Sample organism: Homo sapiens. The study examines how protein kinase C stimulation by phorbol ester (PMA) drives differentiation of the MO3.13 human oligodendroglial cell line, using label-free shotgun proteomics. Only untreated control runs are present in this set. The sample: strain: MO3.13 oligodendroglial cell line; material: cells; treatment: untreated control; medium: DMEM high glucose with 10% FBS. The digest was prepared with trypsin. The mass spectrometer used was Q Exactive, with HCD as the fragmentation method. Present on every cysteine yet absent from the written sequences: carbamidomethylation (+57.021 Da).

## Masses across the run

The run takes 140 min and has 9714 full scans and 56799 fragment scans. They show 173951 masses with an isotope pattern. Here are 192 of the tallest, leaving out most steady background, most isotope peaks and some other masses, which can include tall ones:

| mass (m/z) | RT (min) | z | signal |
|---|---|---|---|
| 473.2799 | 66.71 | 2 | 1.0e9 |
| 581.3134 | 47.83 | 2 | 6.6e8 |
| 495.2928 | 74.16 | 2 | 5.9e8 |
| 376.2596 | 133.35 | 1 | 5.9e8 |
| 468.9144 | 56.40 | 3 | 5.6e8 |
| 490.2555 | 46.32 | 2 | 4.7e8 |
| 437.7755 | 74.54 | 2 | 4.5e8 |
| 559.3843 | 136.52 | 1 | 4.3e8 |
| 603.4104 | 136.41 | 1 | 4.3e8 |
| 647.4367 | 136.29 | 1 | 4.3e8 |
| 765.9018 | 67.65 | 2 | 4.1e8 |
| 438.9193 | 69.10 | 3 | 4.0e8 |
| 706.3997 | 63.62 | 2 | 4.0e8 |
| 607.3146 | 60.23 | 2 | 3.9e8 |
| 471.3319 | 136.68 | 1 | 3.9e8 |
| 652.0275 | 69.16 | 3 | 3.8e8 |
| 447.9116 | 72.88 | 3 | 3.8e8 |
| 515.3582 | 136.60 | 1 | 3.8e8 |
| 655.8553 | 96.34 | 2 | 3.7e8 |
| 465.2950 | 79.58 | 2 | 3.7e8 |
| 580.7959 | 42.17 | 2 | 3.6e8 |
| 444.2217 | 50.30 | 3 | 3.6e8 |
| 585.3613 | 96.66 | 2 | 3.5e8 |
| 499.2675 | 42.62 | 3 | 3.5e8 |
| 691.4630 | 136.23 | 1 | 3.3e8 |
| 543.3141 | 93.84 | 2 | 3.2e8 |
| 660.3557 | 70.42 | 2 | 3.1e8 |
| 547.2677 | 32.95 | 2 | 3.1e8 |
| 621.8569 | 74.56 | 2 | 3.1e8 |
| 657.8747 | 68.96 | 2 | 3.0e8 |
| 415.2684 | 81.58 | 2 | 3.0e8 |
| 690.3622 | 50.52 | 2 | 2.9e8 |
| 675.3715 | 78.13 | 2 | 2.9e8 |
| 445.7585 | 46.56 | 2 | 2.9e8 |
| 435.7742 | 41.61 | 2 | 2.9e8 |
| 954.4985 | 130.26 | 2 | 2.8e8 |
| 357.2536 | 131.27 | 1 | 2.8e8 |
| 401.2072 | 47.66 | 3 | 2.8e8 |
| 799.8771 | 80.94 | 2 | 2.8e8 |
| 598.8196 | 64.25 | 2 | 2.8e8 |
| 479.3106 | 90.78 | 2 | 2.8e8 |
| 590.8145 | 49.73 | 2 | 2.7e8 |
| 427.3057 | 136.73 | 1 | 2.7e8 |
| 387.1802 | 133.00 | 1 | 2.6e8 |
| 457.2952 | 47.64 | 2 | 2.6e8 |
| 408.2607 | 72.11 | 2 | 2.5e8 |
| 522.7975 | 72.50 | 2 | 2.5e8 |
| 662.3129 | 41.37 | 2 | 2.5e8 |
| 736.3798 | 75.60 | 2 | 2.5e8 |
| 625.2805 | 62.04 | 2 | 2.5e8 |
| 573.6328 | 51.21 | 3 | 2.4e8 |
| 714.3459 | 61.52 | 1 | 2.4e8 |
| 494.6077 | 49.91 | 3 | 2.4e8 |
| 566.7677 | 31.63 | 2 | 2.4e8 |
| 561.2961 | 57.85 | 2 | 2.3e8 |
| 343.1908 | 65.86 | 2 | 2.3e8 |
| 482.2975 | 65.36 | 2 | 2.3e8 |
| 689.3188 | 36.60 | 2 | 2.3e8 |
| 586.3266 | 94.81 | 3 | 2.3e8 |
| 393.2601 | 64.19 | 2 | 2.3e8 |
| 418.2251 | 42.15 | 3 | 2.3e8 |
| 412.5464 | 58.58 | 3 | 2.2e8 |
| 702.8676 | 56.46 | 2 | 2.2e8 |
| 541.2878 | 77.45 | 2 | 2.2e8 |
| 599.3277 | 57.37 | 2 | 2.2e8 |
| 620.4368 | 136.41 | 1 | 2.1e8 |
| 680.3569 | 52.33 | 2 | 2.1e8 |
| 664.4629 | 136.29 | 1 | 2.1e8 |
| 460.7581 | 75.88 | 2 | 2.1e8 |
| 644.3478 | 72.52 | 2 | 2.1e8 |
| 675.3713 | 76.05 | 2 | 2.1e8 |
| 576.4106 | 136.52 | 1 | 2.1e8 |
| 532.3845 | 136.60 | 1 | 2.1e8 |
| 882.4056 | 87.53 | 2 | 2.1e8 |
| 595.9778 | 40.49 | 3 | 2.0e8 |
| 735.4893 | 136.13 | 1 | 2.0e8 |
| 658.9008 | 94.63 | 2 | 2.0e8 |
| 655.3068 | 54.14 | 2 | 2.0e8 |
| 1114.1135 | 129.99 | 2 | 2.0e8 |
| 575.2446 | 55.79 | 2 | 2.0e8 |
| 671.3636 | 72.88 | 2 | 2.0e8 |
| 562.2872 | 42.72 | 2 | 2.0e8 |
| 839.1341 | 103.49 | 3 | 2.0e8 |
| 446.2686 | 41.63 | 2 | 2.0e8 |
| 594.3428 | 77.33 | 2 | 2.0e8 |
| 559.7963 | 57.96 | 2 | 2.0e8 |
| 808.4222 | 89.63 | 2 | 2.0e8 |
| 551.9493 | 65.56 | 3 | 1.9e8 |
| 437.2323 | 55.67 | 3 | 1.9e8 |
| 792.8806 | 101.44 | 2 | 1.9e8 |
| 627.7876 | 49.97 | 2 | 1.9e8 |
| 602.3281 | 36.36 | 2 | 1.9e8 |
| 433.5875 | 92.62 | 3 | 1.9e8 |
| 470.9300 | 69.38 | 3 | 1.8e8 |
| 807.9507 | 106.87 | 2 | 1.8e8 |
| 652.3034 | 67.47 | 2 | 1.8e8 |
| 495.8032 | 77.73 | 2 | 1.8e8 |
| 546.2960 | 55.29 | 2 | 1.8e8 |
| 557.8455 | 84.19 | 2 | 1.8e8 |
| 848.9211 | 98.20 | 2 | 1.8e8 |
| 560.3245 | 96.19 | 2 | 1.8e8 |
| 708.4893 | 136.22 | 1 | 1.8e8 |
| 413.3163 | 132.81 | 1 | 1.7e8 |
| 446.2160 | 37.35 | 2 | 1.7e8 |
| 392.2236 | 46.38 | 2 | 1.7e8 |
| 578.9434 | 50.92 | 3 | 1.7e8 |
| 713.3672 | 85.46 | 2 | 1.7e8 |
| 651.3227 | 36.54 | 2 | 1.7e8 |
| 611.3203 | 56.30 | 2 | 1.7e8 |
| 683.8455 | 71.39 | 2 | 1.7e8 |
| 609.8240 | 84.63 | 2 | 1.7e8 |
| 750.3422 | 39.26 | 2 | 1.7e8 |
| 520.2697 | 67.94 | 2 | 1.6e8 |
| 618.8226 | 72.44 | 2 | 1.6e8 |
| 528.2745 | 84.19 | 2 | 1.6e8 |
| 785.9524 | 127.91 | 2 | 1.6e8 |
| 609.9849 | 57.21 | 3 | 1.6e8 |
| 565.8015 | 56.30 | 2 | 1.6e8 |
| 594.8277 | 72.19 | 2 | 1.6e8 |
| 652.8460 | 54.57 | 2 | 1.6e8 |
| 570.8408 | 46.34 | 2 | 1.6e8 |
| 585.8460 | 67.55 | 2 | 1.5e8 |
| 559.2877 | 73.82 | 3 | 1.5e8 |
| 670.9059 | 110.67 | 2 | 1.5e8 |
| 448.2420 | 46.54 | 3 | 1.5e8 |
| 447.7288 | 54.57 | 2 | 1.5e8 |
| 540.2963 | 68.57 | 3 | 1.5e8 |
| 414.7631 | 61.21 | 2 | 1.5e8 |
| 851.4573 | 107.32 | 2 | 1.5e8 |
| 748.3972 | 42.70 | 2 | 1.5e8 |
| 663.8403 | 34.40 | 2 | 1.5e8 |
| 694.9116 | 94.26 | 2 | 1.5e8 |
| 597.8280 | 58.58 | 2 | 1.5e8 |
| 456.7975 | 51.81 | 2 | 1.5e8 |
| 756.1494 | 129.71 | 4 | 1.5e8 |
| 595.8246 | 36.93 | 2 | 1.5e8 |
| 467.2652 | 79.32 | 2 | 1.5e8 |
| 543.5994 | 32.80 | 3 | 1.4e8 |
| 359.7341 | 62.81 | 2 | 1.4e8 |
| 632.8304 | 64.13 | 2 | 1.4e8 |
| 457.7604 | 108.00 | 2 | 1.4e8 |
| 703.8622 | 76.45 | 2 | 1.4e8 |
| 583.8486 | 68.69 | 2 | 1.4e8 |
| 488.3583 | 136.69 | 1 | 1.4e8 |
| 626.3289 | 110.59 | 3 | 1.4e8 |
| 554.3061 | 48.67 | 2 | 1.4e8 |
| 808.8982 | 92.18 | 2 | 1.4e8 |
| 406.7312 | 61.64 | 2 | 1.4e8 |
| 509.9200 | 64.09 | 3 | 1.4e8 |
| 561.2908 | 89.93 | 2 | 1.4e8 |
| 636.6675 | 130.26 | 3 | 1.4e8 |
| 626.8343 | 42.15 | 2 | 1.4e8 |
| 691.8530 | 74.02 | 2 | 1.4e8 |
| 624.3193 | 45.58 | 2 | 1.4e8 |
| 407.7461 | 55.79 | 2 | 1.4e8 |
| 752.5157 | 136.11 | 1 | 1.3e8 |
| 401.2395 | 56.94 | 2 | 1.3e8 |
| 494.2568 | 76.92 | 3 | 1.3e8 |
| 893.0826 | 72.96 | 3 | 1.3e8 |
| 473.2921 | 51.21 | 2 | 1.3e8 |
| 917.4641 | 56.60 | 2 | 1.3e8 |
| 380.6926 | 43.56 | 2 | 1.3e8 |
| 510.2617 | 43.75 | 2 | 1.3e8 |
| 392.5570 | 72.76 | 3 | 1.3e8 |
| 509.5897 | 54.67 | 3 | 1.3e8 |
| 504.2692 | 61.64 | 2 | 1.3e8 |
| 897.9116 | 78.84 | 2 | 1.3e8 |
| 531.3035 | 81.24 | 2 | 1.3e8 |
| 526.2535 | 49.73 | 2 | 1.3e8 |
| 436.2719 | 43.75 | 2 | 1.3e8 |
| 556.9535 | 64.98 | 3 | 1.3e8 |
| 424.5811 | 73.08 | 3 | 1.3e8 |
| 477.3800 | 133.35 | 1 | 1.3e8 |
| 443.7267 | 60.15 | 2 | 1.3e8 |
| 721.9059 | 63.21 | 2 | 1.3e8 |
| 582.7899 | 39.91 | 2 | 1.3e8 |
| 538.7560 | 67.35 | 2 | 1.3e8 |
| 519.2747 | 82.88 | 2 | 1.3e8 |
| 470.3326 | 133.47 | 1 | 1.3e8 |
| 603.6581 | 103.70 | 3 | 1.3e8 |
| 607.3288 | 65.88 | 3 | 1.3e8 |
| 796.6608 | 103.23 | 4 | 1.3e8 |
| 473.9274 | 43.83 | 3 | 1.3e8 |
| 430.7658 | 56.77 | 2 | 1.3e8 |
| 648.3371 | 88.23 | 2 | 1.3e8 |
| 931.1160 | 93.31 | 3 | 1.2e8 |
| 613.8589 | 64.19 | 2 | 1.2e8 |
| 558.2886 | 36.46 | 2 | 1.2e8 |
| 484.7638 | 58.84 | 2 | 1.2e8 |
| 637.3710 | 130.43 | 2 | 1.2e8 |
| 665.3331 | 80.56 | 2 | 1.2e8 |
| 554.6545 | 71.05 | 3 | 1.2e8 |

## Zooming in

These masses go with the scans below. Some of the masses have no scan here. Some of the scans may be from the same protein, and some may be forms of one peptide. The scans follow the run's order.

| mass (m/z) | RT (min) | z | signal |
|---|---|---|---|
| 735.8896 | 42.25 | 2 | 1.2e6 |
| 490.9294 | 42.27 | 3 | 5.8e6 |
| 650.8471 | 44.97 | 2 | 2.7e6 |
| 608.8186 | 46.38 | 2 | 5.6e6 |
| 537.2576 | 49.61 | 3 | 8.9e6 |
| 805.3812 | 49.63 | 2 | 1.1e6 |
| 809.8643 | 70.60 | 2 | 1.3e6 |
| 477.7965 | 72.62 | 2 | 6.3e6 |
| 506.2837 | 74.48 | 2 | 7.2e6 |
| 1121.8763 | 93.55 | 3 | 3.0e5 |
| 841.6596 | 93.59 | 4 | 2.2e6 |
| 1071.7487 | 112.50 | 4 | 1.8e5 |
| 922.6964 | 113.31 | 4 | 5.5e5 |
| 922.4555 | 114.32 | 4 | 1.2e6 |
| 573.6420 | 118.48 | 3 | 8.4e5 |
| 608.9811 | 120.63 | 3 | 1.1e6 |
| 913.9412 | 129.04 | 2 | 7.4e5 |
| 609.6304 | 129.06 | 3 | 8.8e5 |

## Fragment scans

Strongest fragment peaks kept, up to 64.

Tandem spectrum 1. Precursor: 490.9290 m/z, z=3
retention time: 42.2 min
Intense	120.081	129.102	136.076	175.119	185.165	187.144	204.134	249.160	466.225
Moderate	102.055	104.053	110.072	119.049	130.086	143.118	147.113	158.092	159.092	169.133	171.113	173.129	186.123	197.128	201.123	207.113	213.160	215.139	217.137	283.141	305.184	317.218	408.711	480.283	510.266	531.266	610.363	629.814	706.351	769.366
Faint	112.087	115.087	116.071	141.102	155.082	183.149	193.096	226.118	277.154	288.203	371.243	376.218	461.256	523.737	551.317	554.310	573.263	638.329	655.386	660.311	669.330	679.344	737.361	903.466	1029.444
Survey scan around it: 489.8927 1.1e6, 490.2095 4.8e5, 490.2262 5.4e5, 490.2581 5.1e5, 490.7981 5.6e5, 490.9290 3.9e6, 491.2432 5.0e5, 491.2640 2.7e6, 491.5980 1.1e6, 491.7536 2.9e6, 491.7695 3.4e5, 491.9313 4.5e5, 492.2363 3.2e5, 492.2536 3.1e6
Peak assignments: 175.119 [y1 +R]; 371.243 [y3 +PV]; 186.123 [y3++]; 531.266 [y4 +C]; 660.311 [y5 +E]; 408.711 [y6++ +R]; 466.225 [y7++ +D]; 523.737 [y8++ +D]; 629.814 [y10++ +LV]; 679.344 [y11++ +V]; 213.160 [b2 +IV]; 158.092 [y1-NH3]; 1029.444 [y8-NH3]; 185.165 [a2]; 102.055 [immonium E]; 112.087 [immonium R-NH3]
Top candidate: IVLVDDRECPVR, 0.99
Protein: Phosphoribosylformylglycinamidine synthase (PFAS, O15067)

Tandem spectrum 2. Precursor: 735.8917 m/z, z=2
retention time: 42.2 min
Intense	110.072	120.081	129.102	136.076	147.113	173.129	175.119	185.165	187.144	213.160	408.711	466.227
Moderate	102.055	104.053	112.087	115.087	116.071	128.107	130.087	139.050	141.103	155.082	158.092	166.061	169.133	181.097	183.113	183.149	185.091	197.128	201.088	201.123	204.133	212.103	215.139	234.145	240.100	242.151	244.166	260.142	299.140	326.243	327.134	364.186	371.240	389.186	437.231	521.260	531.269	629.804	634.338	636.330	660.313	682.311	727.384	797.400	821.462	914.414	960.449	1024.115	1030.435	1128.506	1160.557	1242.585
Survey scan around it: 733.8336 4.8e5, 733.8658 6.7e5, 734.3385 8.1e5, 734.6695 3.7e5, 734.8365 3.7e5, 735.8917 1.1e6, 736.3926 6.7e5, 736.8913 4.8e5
The same neutral mass as scan 1, at another charge and at about the same time. Shared peaks include that scan's b2, y1, y3, y4, y5, y6++ and y7++.
Peak assignments: 175.119 [y1 +R]; 371.240 [y3 +PV]; 531.269 [y4 +C]; 660.313 [y5 +E]; 408.711 [y6++ +R]; 466.227 [y7++ +D]; 213.160 [b2 +IV]; 326.243 [b3 +L]; 158.092 [y1-NH3]; 914.414 [y7-NH3]; 1128.506 [y9-NH3]; 185.165 [a2]; 727.384 [prec-NH3++]; 102.055 [immonium E]; 112.087 [immonium R-NH3]
Top candidate: IVLVDDRECPVR, 0.99
Protein: Phosphoribosylformylglycinamidine synthase (PFAS, O15067)

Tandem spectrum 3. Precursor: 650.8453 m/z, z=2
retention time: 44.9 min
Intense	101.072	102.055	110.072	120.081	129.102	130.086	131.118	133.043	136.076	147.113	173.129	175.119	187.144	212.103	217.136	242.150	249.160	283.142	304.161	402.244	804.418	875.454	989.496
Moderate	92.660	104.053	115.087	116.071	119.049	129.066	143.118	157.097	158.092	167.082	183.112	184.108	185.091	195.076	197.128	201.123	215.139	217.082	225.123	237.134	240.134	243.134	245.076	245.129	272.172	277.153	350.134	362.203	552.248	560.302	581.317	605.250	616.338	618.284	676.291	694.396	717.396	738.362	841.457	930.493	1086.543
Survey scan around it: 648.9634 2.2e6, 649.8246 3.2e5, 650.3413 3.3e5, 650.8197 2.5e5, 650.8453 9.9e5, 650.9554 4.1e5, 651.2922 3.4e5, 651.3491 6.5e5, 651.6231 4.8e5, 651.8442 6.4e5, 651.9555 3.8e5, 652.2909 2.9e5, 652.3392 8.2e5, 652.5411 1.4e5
Peak assignments: 175.119 [y1 +R]; 402.244 [y3 +NI]; 616.338 [y5 +VD]; 804.418 [y7 +ST]; 875.454 [y8 +A]; 989.496 [y9 +N]; 1086.543 [y10 +P]; 215.139 [b2 +TL]; 158.092 [y1-NH3]; 197.128 [b2-H2O]; 187.144 [a2]
Top candidate: TLPNASTVDNIR, 0.99
Protein: DNA mismatch repair protein Mlh1 (MLH1, P40692)

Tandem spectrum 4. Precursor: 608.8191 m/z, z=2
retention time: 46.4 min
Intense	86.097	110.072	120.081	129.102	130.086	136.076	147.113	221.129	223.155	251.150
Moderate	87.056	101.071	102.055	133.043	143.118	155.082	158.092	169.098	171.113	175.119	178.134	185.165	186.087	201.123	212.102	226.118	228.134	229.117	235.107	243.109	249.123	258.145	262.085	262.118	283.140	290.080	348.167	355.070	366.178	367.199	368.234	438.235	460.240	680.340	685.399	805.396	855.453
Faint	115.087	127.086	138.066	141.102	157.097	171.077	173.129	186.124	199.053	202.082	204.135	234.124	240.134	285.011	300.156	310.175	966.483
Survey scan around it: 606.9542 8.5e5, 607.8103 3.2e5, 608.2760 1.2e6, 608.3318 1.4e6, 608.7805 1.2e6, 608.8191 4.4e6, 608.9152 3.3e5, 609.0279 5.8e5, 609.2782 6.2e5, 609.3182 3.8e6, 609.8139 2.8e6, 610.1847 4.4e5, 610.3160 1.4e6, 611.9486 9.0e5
Peak assignments: 147.113 [y1 +K]; 310.175 [y2 +Y]; 367.199 [y3 +G]; 438.235 [y4 +A]; 966.483 [y9]; 251.150 [b2 +HL]; 366.178 [b3 +D]; 680.340 [b6 +LSN]; 129.102 [y1-H2O]; 130.086 [y1-NH3]; 348.167 [b3-H2O]; 223.155 [a2]; 143.118 [VA-CO internal]; 171.113 [VA internal]; 173.129 [LS-CO internal]; 201.123 [LS internal]; 202.082 [SN internal]; 228.134 [VAG internal]; 229.117 [LD internal]; 86.097 [immonium L/I]; 87.056 [immonium N]; 110.072 [immonium H]; 136.076 [immonium Y]
Top candidate: HLDLSNVAGYK, 0.99
Protein: Protein kinase C and casein kinase substrate in neurons protein 2 (PACSIN2, Q9UNF0)

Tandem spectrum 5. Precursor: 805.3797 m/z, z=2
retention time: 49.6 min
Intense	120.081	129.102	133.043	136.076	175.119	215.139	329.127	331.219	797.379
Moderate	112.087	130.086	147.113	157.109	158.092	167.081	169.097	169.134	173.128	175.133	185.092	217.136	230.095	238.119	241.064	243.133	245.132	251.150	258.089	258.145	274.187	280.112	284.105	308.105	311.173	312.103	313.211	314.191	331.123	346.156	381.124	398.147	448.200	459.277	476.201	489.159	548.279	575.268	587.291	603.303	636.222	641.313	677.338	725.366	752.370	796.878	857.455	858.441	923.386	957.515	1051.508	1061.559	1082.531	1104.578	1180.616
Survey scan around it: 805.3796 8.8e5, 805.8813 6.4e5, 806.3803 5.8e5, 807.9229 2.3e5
Peak assignments: 175.119 [y1 +R]; 331.219 [y2 +R]; 641.313 [y11++]; 725.366 [y13++ +PA]; 258.089 [b2 +CP]; 329.127 [b3 +A]; 489.159 [b4 +C]; 636.222 [b5 +F]; 157.109 [y1-H2O]; 158.092 [y1-NH3]; 313.211 [y2-H2O]; 314.191 [y2-NH3]; 587.291 [y5-NH3]; 857.455 [y8-H2O]; 858.441 [y8-NH3]; 957.515 [y9-NH3]; 1104.578 [y10-NH3]; 133.043 [a1]; 230.095 [a2]; 796.878 [prec-NH3++]; 169.097 [PA internal]; 215.139 [TI internal]; 258.145 [VGT internal]; 280.112 [CF-CO internal]; 308.105 [CF internal]; 112.087 [immonium R-NH3]; 120.081 [immonium F]; 797.379 [prec-NH3++ isotope]
Top candidate: CPACFVGTITGDRR, 0.99
Protein: Phosphoribosylformylglycinamidine synthase (PFAS, O15067)

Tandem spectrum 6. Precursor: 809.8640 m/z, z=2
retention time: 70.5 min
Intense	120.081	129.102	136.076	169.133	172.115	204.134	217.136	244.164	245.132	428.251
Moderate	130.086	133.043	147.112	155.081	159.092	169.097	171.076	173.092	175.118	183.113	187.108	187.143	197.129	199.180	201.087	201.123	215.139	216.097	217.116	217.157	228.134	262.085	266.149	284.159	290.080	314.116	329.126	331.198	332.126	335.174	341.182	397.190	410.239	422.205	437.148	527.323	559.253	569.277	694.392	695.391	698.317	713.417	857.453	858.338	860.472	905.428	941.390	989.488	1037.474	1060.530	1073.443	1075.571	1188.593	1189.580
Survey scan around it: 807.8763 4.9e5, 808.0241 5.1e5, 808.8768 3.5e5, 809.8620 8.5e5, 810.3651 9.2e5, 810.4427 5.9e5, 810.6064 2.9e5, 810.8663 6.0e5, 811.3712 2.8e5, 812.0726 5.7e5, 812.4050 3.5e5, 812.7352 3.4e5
Peak assignments: 147.112 [y1 +K]; 204.134 [y2 +G]; 335.174 [y3 +M]; 422.205 [y4 +S]; 569.277 [y5 +F]; 698.317 [y6 +E]; 1073.443 [y9 +SQC]; 245.132 [b2 +ML]; 129.102 [y1-H2O]; 130.086 [y1-NH3]; 187.108 [y2-NH3]; 217.136 [a2]; 437.148 [CEF internal]; 120.081 [immonium F]; 133.043 [immonium C(cam)]
Top candidate: MLSTLSQCEFSMGK, 0.99
Protein: THO complex subunit 7 (THOC7, Q6I9Y2)
Another precursor seems to contribute: EAMVQAEEAAAEITR, 2+, precursor 809.89. Ions: 175.118 [y1]; 201.087 [b2]; 332.126 [b3]; 559.253 [b5]; 989.488 [y9]; 1060.530 [y10]

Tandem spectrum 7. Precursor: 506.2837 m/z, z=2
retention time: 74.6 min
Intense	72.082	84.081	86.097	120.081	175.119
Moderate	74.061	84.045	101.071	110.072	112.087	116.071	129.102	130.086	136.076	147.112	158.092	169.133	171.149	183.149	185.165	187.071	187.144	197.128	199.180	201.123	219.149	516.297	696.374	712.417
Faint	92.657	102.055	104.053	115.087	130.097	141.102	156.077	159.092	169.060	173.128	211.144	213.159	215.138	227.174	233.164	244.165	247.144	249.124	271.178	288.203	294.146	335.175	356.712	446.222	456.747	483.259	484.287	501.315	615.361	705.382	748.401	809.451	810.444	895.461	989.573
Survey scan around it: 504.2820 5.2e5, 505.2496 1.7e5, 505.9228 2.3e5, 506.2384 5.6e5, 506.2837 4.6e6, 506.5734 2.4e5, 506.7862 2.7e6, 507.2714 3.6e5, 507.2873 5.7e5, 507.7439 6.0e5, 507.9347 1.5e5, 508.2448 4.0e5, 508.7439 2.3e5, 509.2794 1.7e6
Peak assignments: no ion series assigned
Top candidate: unknown

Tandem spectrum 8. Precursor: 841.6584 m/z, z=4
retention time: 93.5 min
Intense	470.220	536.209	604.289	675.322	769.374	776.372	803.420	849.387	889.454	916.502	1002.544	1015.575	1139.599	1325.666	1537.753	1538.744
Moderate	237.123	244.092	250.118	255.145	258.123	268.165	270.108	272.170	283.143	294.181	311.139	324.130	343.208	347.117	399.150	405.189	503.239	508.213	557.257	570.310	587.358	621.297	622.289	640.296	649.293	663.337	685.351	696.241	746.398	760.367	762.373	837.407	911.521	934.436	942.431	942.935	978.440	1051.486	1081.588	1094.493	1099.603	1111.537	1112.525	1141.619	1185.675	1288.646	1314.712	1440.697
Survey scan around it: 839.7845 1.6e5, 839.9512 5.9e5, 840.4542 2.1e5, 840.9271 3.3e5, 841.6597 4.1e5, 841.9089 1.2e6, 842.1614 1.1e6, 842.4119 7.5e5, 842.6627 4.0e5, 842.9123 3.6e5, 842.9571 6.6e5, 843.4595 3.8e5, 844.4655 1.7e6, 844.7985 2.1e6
Peak assignments: 272.170 [y2 +PR]; 343.208 [y3 +A]; 503.239 [y4 +C]; 604.289 [y5 +T]; 675.322 [y6 +A]; 776.372 [y7 +T]; 889.454 [y8 +L]; 1002.544 [y9 +I]; 1139.599 [y10 +H]; 570.310 [y10++]; 1325.666 [y12 +GE]; 663.337 [y12++]; 1440.697 [y13 +D]; 1537.753 [y14 +P]; 769.374 [y14++]; 849.387 [y15++ +C]; 942.431 [y16++ +W]; 1051.486 [y18++ +FA]; 911.521 [b9]; 1099.603 [b11 +ST]; 255.145 [y2-NH3]; 760.367 [y14-H2O++]; 1081.588 [b11-H2O]; 837.407 [prec-NH3++++]; 258.123 [AW internal]; 268.165 [PVA internal]; 270.108 [PDG internal]; 283.143 [YF-CO internal]; 311.139 [YF internal]; 324.130 [GEH internal]; 347.117 [WC internal]; 399.150 [PDGE internal]; 405.189 [FAW internal]; 536.209 [PDGEH internal]; 557.257 [PVASDS internal]; 649.293 [PDGEHI internal]; 942.935 [y16++ isotope]; 1538.744 [y14 isotope]
Top candidate: LISKPVASDSTYFAWCPDGEHILTATCAPR, 0.99
Protein: Eukaryotic translation initiation factor 2A (EIF2A, Q9BY44)

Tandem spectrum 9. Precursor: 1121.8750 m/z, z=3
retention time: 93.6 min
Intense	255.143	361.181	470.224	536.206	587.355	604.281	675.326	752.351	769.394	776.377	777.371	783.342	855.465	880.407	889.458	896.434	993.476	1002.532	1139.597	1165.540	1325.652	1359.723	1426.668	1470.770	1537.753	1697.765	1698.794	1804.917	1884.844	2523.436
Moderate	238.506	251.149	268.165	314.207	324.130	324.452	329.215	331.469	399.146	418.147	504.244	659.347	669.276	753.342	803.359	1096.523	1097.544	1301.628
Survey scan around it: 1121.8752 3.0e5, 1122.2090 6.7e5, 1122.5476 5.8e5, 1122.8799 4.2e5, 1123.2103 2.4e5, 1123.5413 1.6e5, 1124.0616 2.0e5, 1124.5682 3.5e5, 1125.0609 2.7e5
Same neutral mass as scan 8, at another charge and at about the same time. Recurring here: that scan's y5, y6, y7, y8, y9, y10, y12 and y14.
Peak assignments: 604.281 [y5]; 675.326 [y6 +A]; 776.377 [y7 +T]; 889.458 [y8 +L]; 1002.532 [y9 +I]; 1139.597 [y10 +H]; 1325.652 [y12 +GE]; 1537.753 [y14 +PD]; 1697.765 [y15 +C]; 314.207 [b3 +LIS]; 255.143 [y2-NH3]; 268.165 [PVA internal]; 324.130 [GEH internal]; 329.215 [ISK internal]; 470.224 [PVASD internal]; 536.206 [PDGEH internal]
Top candidate: LISKPVASDSTYFAWCPDGEHILTATCAPR, 0.90
Protein: Eukaryotic translation initiation factor 2A (EIF2A, Q9BY44)

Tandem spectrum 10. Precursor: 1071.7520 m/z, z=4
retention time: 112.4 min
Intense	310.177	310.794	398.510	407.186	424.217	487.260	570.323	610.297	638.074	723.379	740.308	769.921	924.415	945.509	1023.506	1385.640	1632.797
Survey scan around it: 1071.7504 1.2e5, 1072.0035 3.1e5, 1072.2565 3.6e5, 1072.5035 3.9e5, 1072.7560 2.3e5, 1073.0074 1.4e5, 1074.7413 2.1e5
Peak assignments: 310.177 [y2 +YK]; 424.217 [y3 +N]; 610.297 [y4 +W]; 723.379 [y5 +L]; 487.260 [y7++ +HL]; 740.308 [b6]; 924.415 [b8 +LA]; 1023.506 [b9 +V]; 407.186 [b3-H2O]
Top candidate: HTWSNNLAVLECLQDVREPENEISSDCNHLLWNYK, 0.60
Protein: Golgi apparatus protein 1 (GLG1, Q92896), if the peptide is right

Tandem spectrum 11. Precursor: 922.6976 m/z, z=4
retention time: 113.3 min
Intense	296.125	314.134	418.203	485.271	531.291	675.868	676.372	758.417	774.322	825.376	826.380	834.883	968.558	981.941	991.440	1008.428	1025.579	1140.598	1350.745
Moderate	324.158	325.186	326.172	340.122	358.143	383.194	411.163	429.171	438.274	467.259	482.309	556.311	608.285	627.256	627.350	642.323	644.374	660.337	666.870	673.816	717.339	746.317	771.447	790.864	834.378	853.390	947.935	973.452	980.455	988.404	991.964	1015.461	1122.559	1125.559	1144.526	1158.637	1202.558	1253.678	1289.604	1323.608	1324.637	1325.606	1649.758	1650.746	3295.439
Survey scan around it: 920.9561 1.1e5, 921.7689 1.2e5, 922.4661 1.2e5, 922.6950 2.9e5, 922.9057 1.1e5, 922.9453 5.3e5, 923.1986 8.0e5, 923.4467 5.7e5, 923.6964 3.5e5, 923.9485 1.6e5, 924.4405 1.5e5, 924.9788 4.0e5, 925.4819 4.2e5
Peak assignments: 418.203 [y4]; 531.291 [y5 +L]; 644.374 [y6 +I]; 758.417 [y7 +N]; 968.558 [y9 +PI]; 1025.579 [y10 +G]; 1140.598 [y11 +N(deam)]; 1253.678 [y12 +L]; 627.350 [y12++]; 1350.745 [y13 +P]; 675.868 [y13++]; 627.256 [b5]; 314.134 [b5++]; 774.322 [b6 +F]; 1008.428 [b8 +PH]; 673.816 [b11++ +PIQ]; 717.339 [b12++ +S]; 790.864 [b13++ +F]; 834.378 [b14++ +S]; 1015.461 [b27+++]; 666.870 [y13-H2O++]; 1649.758 [b14-H2O]; 1650.746 [b14-NH3]; 825.376 [b14-H2O++]; 981.941 [b17-H2O++]; 1323.608 [b23-NH3++]; 324.158 [PEP internal]; 325.186 [PIN internal]; 326.172 [PLN(deam) internal]; 358.143 [MPE internal]; 383.194 [PLN(deam)G internal]; 438.274 [PINI internal]; 660.337 [PIQSFS internal]; 676.372 [y13++ isotope]; 834.883 [b14++ isotope]
Top candidate: MTEQHFPHPIQSFSPESMPEPLN(deam)GPINILGEGR, 0.99
Protein: Phosphoribosylformylglycinamidine synthase (PFAS, O15067)

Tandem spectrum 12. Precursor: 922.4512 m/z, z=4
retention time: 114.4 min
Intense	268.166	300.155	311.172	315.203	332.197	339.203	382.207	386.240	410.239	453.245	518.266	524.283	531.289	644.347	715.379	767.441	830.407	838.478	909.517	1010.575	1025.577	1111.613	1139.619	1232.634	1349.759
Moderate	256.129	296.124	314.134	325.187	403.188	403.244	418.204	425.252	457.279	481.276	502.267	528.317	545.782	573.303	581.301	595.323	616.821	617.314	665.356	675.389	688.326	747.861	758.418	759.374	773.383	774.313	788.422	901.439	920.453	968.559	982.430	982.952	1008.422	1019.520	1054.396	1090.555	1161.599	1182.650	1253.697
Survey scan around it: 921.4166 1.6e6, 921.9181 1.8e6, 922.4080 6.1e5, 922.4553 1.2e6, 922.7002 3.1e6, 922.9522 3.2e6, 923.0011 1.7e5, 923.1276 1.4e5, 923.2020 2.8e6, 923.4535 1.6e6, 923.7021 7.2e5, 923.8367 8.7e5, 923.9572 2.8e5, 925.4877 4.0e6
Compared with scan 11, the neutral mass is about 0.99 Da lighter. Recurring here: scan 11's b5++, b6, b8, y4, y5, y7, y9 and y10. Shifted by that mass, divided by the ion's charge: scan 11's y11 to 1139.619, y13 to 1349.759, y13++ to 675.389.
Peak assignments: 418.204 [y4]; 531.289 [y5 +L]; 758.418 [y7 +NI]; 968.559 [y9 +PI]; 1025.577 [y10 +G]; 1139.619 [y11 +N]; 1349.759 [y13 +PL]; 675.389 [y13++]; 788.422 [y15++ +PE]; 314.134 [b5++]; 774.313 [b6 +F]; 1008.422 [b8 +PH]; 982.430 [b17-NH3++]
Top candidate: MTEQHFPHPIQSFSPESMPEPLNGPINILGEGR, 0.90
Protein: Phosphoribosylformylglycinamidine synthase (PFAS, O15067)

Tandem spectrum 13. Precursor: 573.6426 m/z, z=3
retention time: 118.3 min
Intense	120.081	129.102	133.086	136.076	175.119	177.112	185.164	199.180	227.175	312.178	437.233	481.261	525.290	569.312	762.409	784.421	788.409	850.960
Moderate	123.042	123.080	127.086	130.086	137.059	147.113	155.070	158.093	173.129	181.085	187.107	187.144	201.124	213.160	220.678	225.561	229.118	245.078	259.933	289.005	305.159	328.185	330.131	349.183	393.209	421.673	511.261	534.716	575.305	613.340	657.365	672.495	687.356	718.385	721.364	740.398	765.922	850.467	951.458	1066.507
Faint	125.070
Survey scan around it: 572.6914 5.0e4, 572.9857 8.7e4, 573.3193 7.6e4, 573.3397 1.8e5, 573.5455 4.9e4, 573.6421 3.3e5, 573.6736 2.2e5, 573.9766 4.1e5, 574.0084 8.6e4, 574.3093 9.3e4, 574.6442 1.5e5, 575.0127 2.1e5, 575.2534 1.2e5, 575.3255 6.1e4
Peak assignments: 175.119 [y1 +R]; 312.178 [y2 +H]; 687.356 [y5 +LFD]; 788.409 [y6 +T]; 951.458 [y7 +Y]; 1066.507 [y8 +D]; 227.175 [b2 +LL]; 158.093 [y1-NH3]; 199.180 [a2]; 328.185 [VLD internal]; 330.131 [DVD internal]; 120.081 [immonium F]; 136.076 [immonium Y]
Top candidate: LLVLDVDYTLFDHR, 0.99
Protein: Ubiquitin-like domain-containing CTD phosphatase 1 (UBLCP1, Q8WVY7)

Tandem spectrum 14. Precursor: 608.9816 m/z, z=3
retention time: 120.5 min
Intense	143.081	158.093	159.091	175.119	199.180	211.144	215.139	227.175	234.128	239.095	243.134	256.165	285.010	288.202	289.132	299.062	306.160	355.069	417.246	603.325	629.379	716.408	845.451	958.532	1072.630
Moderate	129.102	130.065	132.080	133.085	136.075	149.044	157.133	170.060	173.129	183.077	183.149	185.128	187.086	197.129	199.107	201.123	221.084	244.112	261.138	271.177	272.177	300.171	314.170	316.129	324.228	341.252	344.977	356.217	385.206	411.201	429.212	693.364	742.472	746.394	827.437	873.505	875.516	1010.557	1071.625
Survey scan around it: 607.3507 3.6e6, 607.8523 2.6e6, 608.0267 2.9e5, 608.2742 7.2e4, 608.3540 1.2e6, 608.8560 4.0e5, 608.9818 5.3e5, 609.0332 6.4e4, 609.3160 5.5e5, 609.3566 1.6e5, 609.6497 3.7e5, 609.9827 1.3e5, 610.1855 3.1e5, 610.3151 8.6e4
Peak assignments: 175.119 [y1 +R]; 306.160 [y2 +M]; 629.379 [y5 +PLL]; 742.472 [y6 +L]; 873.505 [y7 +M]; 1010.557 [y8 +H]; 746.394 [y13++]; 158.093 [y1-NH3]; 289.132 [y2-NH3]; 159.091 [immonium W]
Top candidate: WFPEGPTHMLPLLMR, 0.99
Protein: Proteasome activator complex subunit 4 (PSME4, Q14997)

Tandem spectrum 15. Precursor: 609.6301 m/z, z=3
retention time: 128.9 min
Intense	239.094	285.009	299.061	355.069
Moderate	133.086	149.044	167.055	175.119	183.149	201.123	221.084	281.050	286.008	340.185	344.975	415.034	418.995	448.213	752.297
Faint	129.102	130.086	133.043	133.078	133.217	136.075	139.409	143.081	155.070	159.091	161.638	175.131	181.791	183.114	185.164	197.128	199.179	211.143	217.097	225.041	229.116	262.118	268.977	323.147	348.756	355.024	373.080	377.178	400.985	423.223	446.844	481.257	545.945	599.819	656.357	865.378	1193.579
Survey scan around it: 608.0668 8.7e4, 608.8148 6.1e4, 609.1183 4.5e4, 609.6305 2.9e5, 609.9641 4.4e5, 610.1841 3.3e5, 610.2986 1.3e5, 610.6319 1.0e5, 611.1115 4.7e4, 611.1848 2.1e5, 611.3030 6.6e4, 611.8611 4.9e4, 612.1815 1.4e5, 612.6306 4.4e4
Peak assignments: 175.119 [y1 +R]; 377.178 [y3 +SD]; 448.213 [y4 +A]; 752.297 [y7 +GSC]; 865.378 [y8 +L]; 262.118 [b2 +FN]; 133.043 [immonium C(cam)]
Top candidate: FNPIETFLLGSCASDR, 0.90
Protein: DDB1- and CUL4-associated factor 13 (DCAF13, Q9NV06)

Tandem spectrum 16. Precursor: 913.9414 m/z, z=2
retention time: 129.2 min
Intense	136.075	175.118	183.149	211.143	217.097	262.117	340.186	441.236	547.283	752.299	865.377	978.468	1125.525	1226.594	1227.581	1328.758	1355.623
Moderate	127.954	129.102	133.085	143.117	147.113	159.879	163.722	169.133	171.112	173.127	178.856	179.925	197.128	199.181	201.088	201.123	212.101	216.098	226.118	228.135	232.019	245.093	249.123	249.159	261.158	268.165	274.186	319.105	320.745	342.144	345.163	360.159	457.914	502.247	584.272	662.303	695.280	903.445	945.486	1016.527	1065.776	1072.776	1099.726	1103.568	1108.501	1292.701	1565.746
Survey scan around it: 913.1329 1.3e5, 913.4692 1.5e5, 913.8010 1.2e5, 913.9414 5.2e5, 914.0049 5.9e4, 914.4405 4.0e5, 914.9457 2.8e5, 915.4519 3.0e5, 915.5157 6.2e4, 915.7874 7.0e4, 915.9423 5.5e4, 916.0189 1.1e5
Same neutral mass as scan 15, at another charge and at about the same time. Recurring here: that scan's b2, y1, y7 and y8.
Peak assignments: 175.118 [y1 +R]; 695.280 [y6]; 752.299 [y7 +G]; 865.377 [y8 +L]; 978.468 [y9 +L]; 1125.525 [y10 +F]; 1226.594 [y11 +T]; 1355.623 [y12 +E]; 1565.746 [y14 +PI]; 262.117 [b2 +FN]; 1108.501 [y10-NH3]; 245.093 [b2-NH3]; 342.144 [b3-NH3]; 584.272 [b5-NH3]; 945.486 [b8-NH3]; 143.117 [LG-CO internal]; 171.112 [LG internal]; 183.149 [PI-CO internal]; 211.143 [PI internal]; 212.101 [NP internal]; 249.123 [TF internal]; 261.158 [FL internal]; 319.105 [SCA internal]; 340.186 [PIE internal]; 441.236 [PIET internal]
Top candidate: FNPIETFLLGSCASDR, 0.99
Protein: DDB1- and CUL4-associated factor 13 (DCAF13, Q9NV06)

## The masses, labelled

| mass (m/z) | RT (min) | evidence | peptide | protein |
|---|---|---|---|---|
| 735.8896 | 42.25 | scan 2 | IVLVDDRECPVR | PFAS |
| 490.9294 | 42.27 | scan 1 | IVLVDDRECPVR | PFAS |
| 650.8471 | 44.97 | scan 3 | TLPNASTVDNIR | MLH1 |
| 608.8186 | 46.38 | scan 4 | HLDLSNVAGYK | PACSIN2 |
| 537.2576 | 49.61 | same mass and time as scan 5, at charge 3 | CPACFVGTITGDRR | PFAS |
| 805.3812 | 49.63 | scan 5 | CPACFVGTITGDRR | PFAS |
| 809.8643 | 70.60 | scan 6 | MLSTLSQCEFSMGK | THOC7 |
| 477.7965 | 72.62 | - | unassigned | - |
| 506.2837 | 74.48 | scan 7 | unassigned | - |
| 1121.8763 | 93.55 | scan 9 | LISKPVASDSTYFAWCPDGEHILTATCAPR | EIF2A |
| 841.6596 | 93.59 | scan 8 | LISKPVASDSTYFAWCPDGEHILTATCAPR | EIF2A |
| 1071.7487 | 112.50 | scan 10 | HTWSNNLAVLECLQDVREPENEISSDCNHLLWNYK (uncertain) | GLG1, if the peptide is right |
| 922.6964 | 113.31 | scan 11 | MTEQHFPHPIQSFSPESMPEPLN(deam)GPINILGEGR | PFAS |
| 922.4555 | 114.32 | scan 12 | MTEQHFPHPIQSFSPESMPEPLNGPINILGEGR | PFAS |
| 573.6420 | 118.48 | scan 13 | LLVLDVDYTLFDHR | UBLCP1 |
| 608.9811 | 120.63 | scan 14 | WFPEGPTHMLPLLMR | PSME4 |
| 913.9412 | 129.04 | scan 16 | FNPIETFLLGSCASDR | DCAF13 |
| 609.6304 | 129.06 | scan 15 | FNPIETFLLGSCASDR | DCAF13 |

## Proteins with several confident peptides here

- Scans 1, 2, 5, 11 and 12: 3 peptides of Phosphoribosylformylglycinamidine synthase (PFAS, O15067). These scans cover residues 149-181 and 584-609 of its 1338 residues.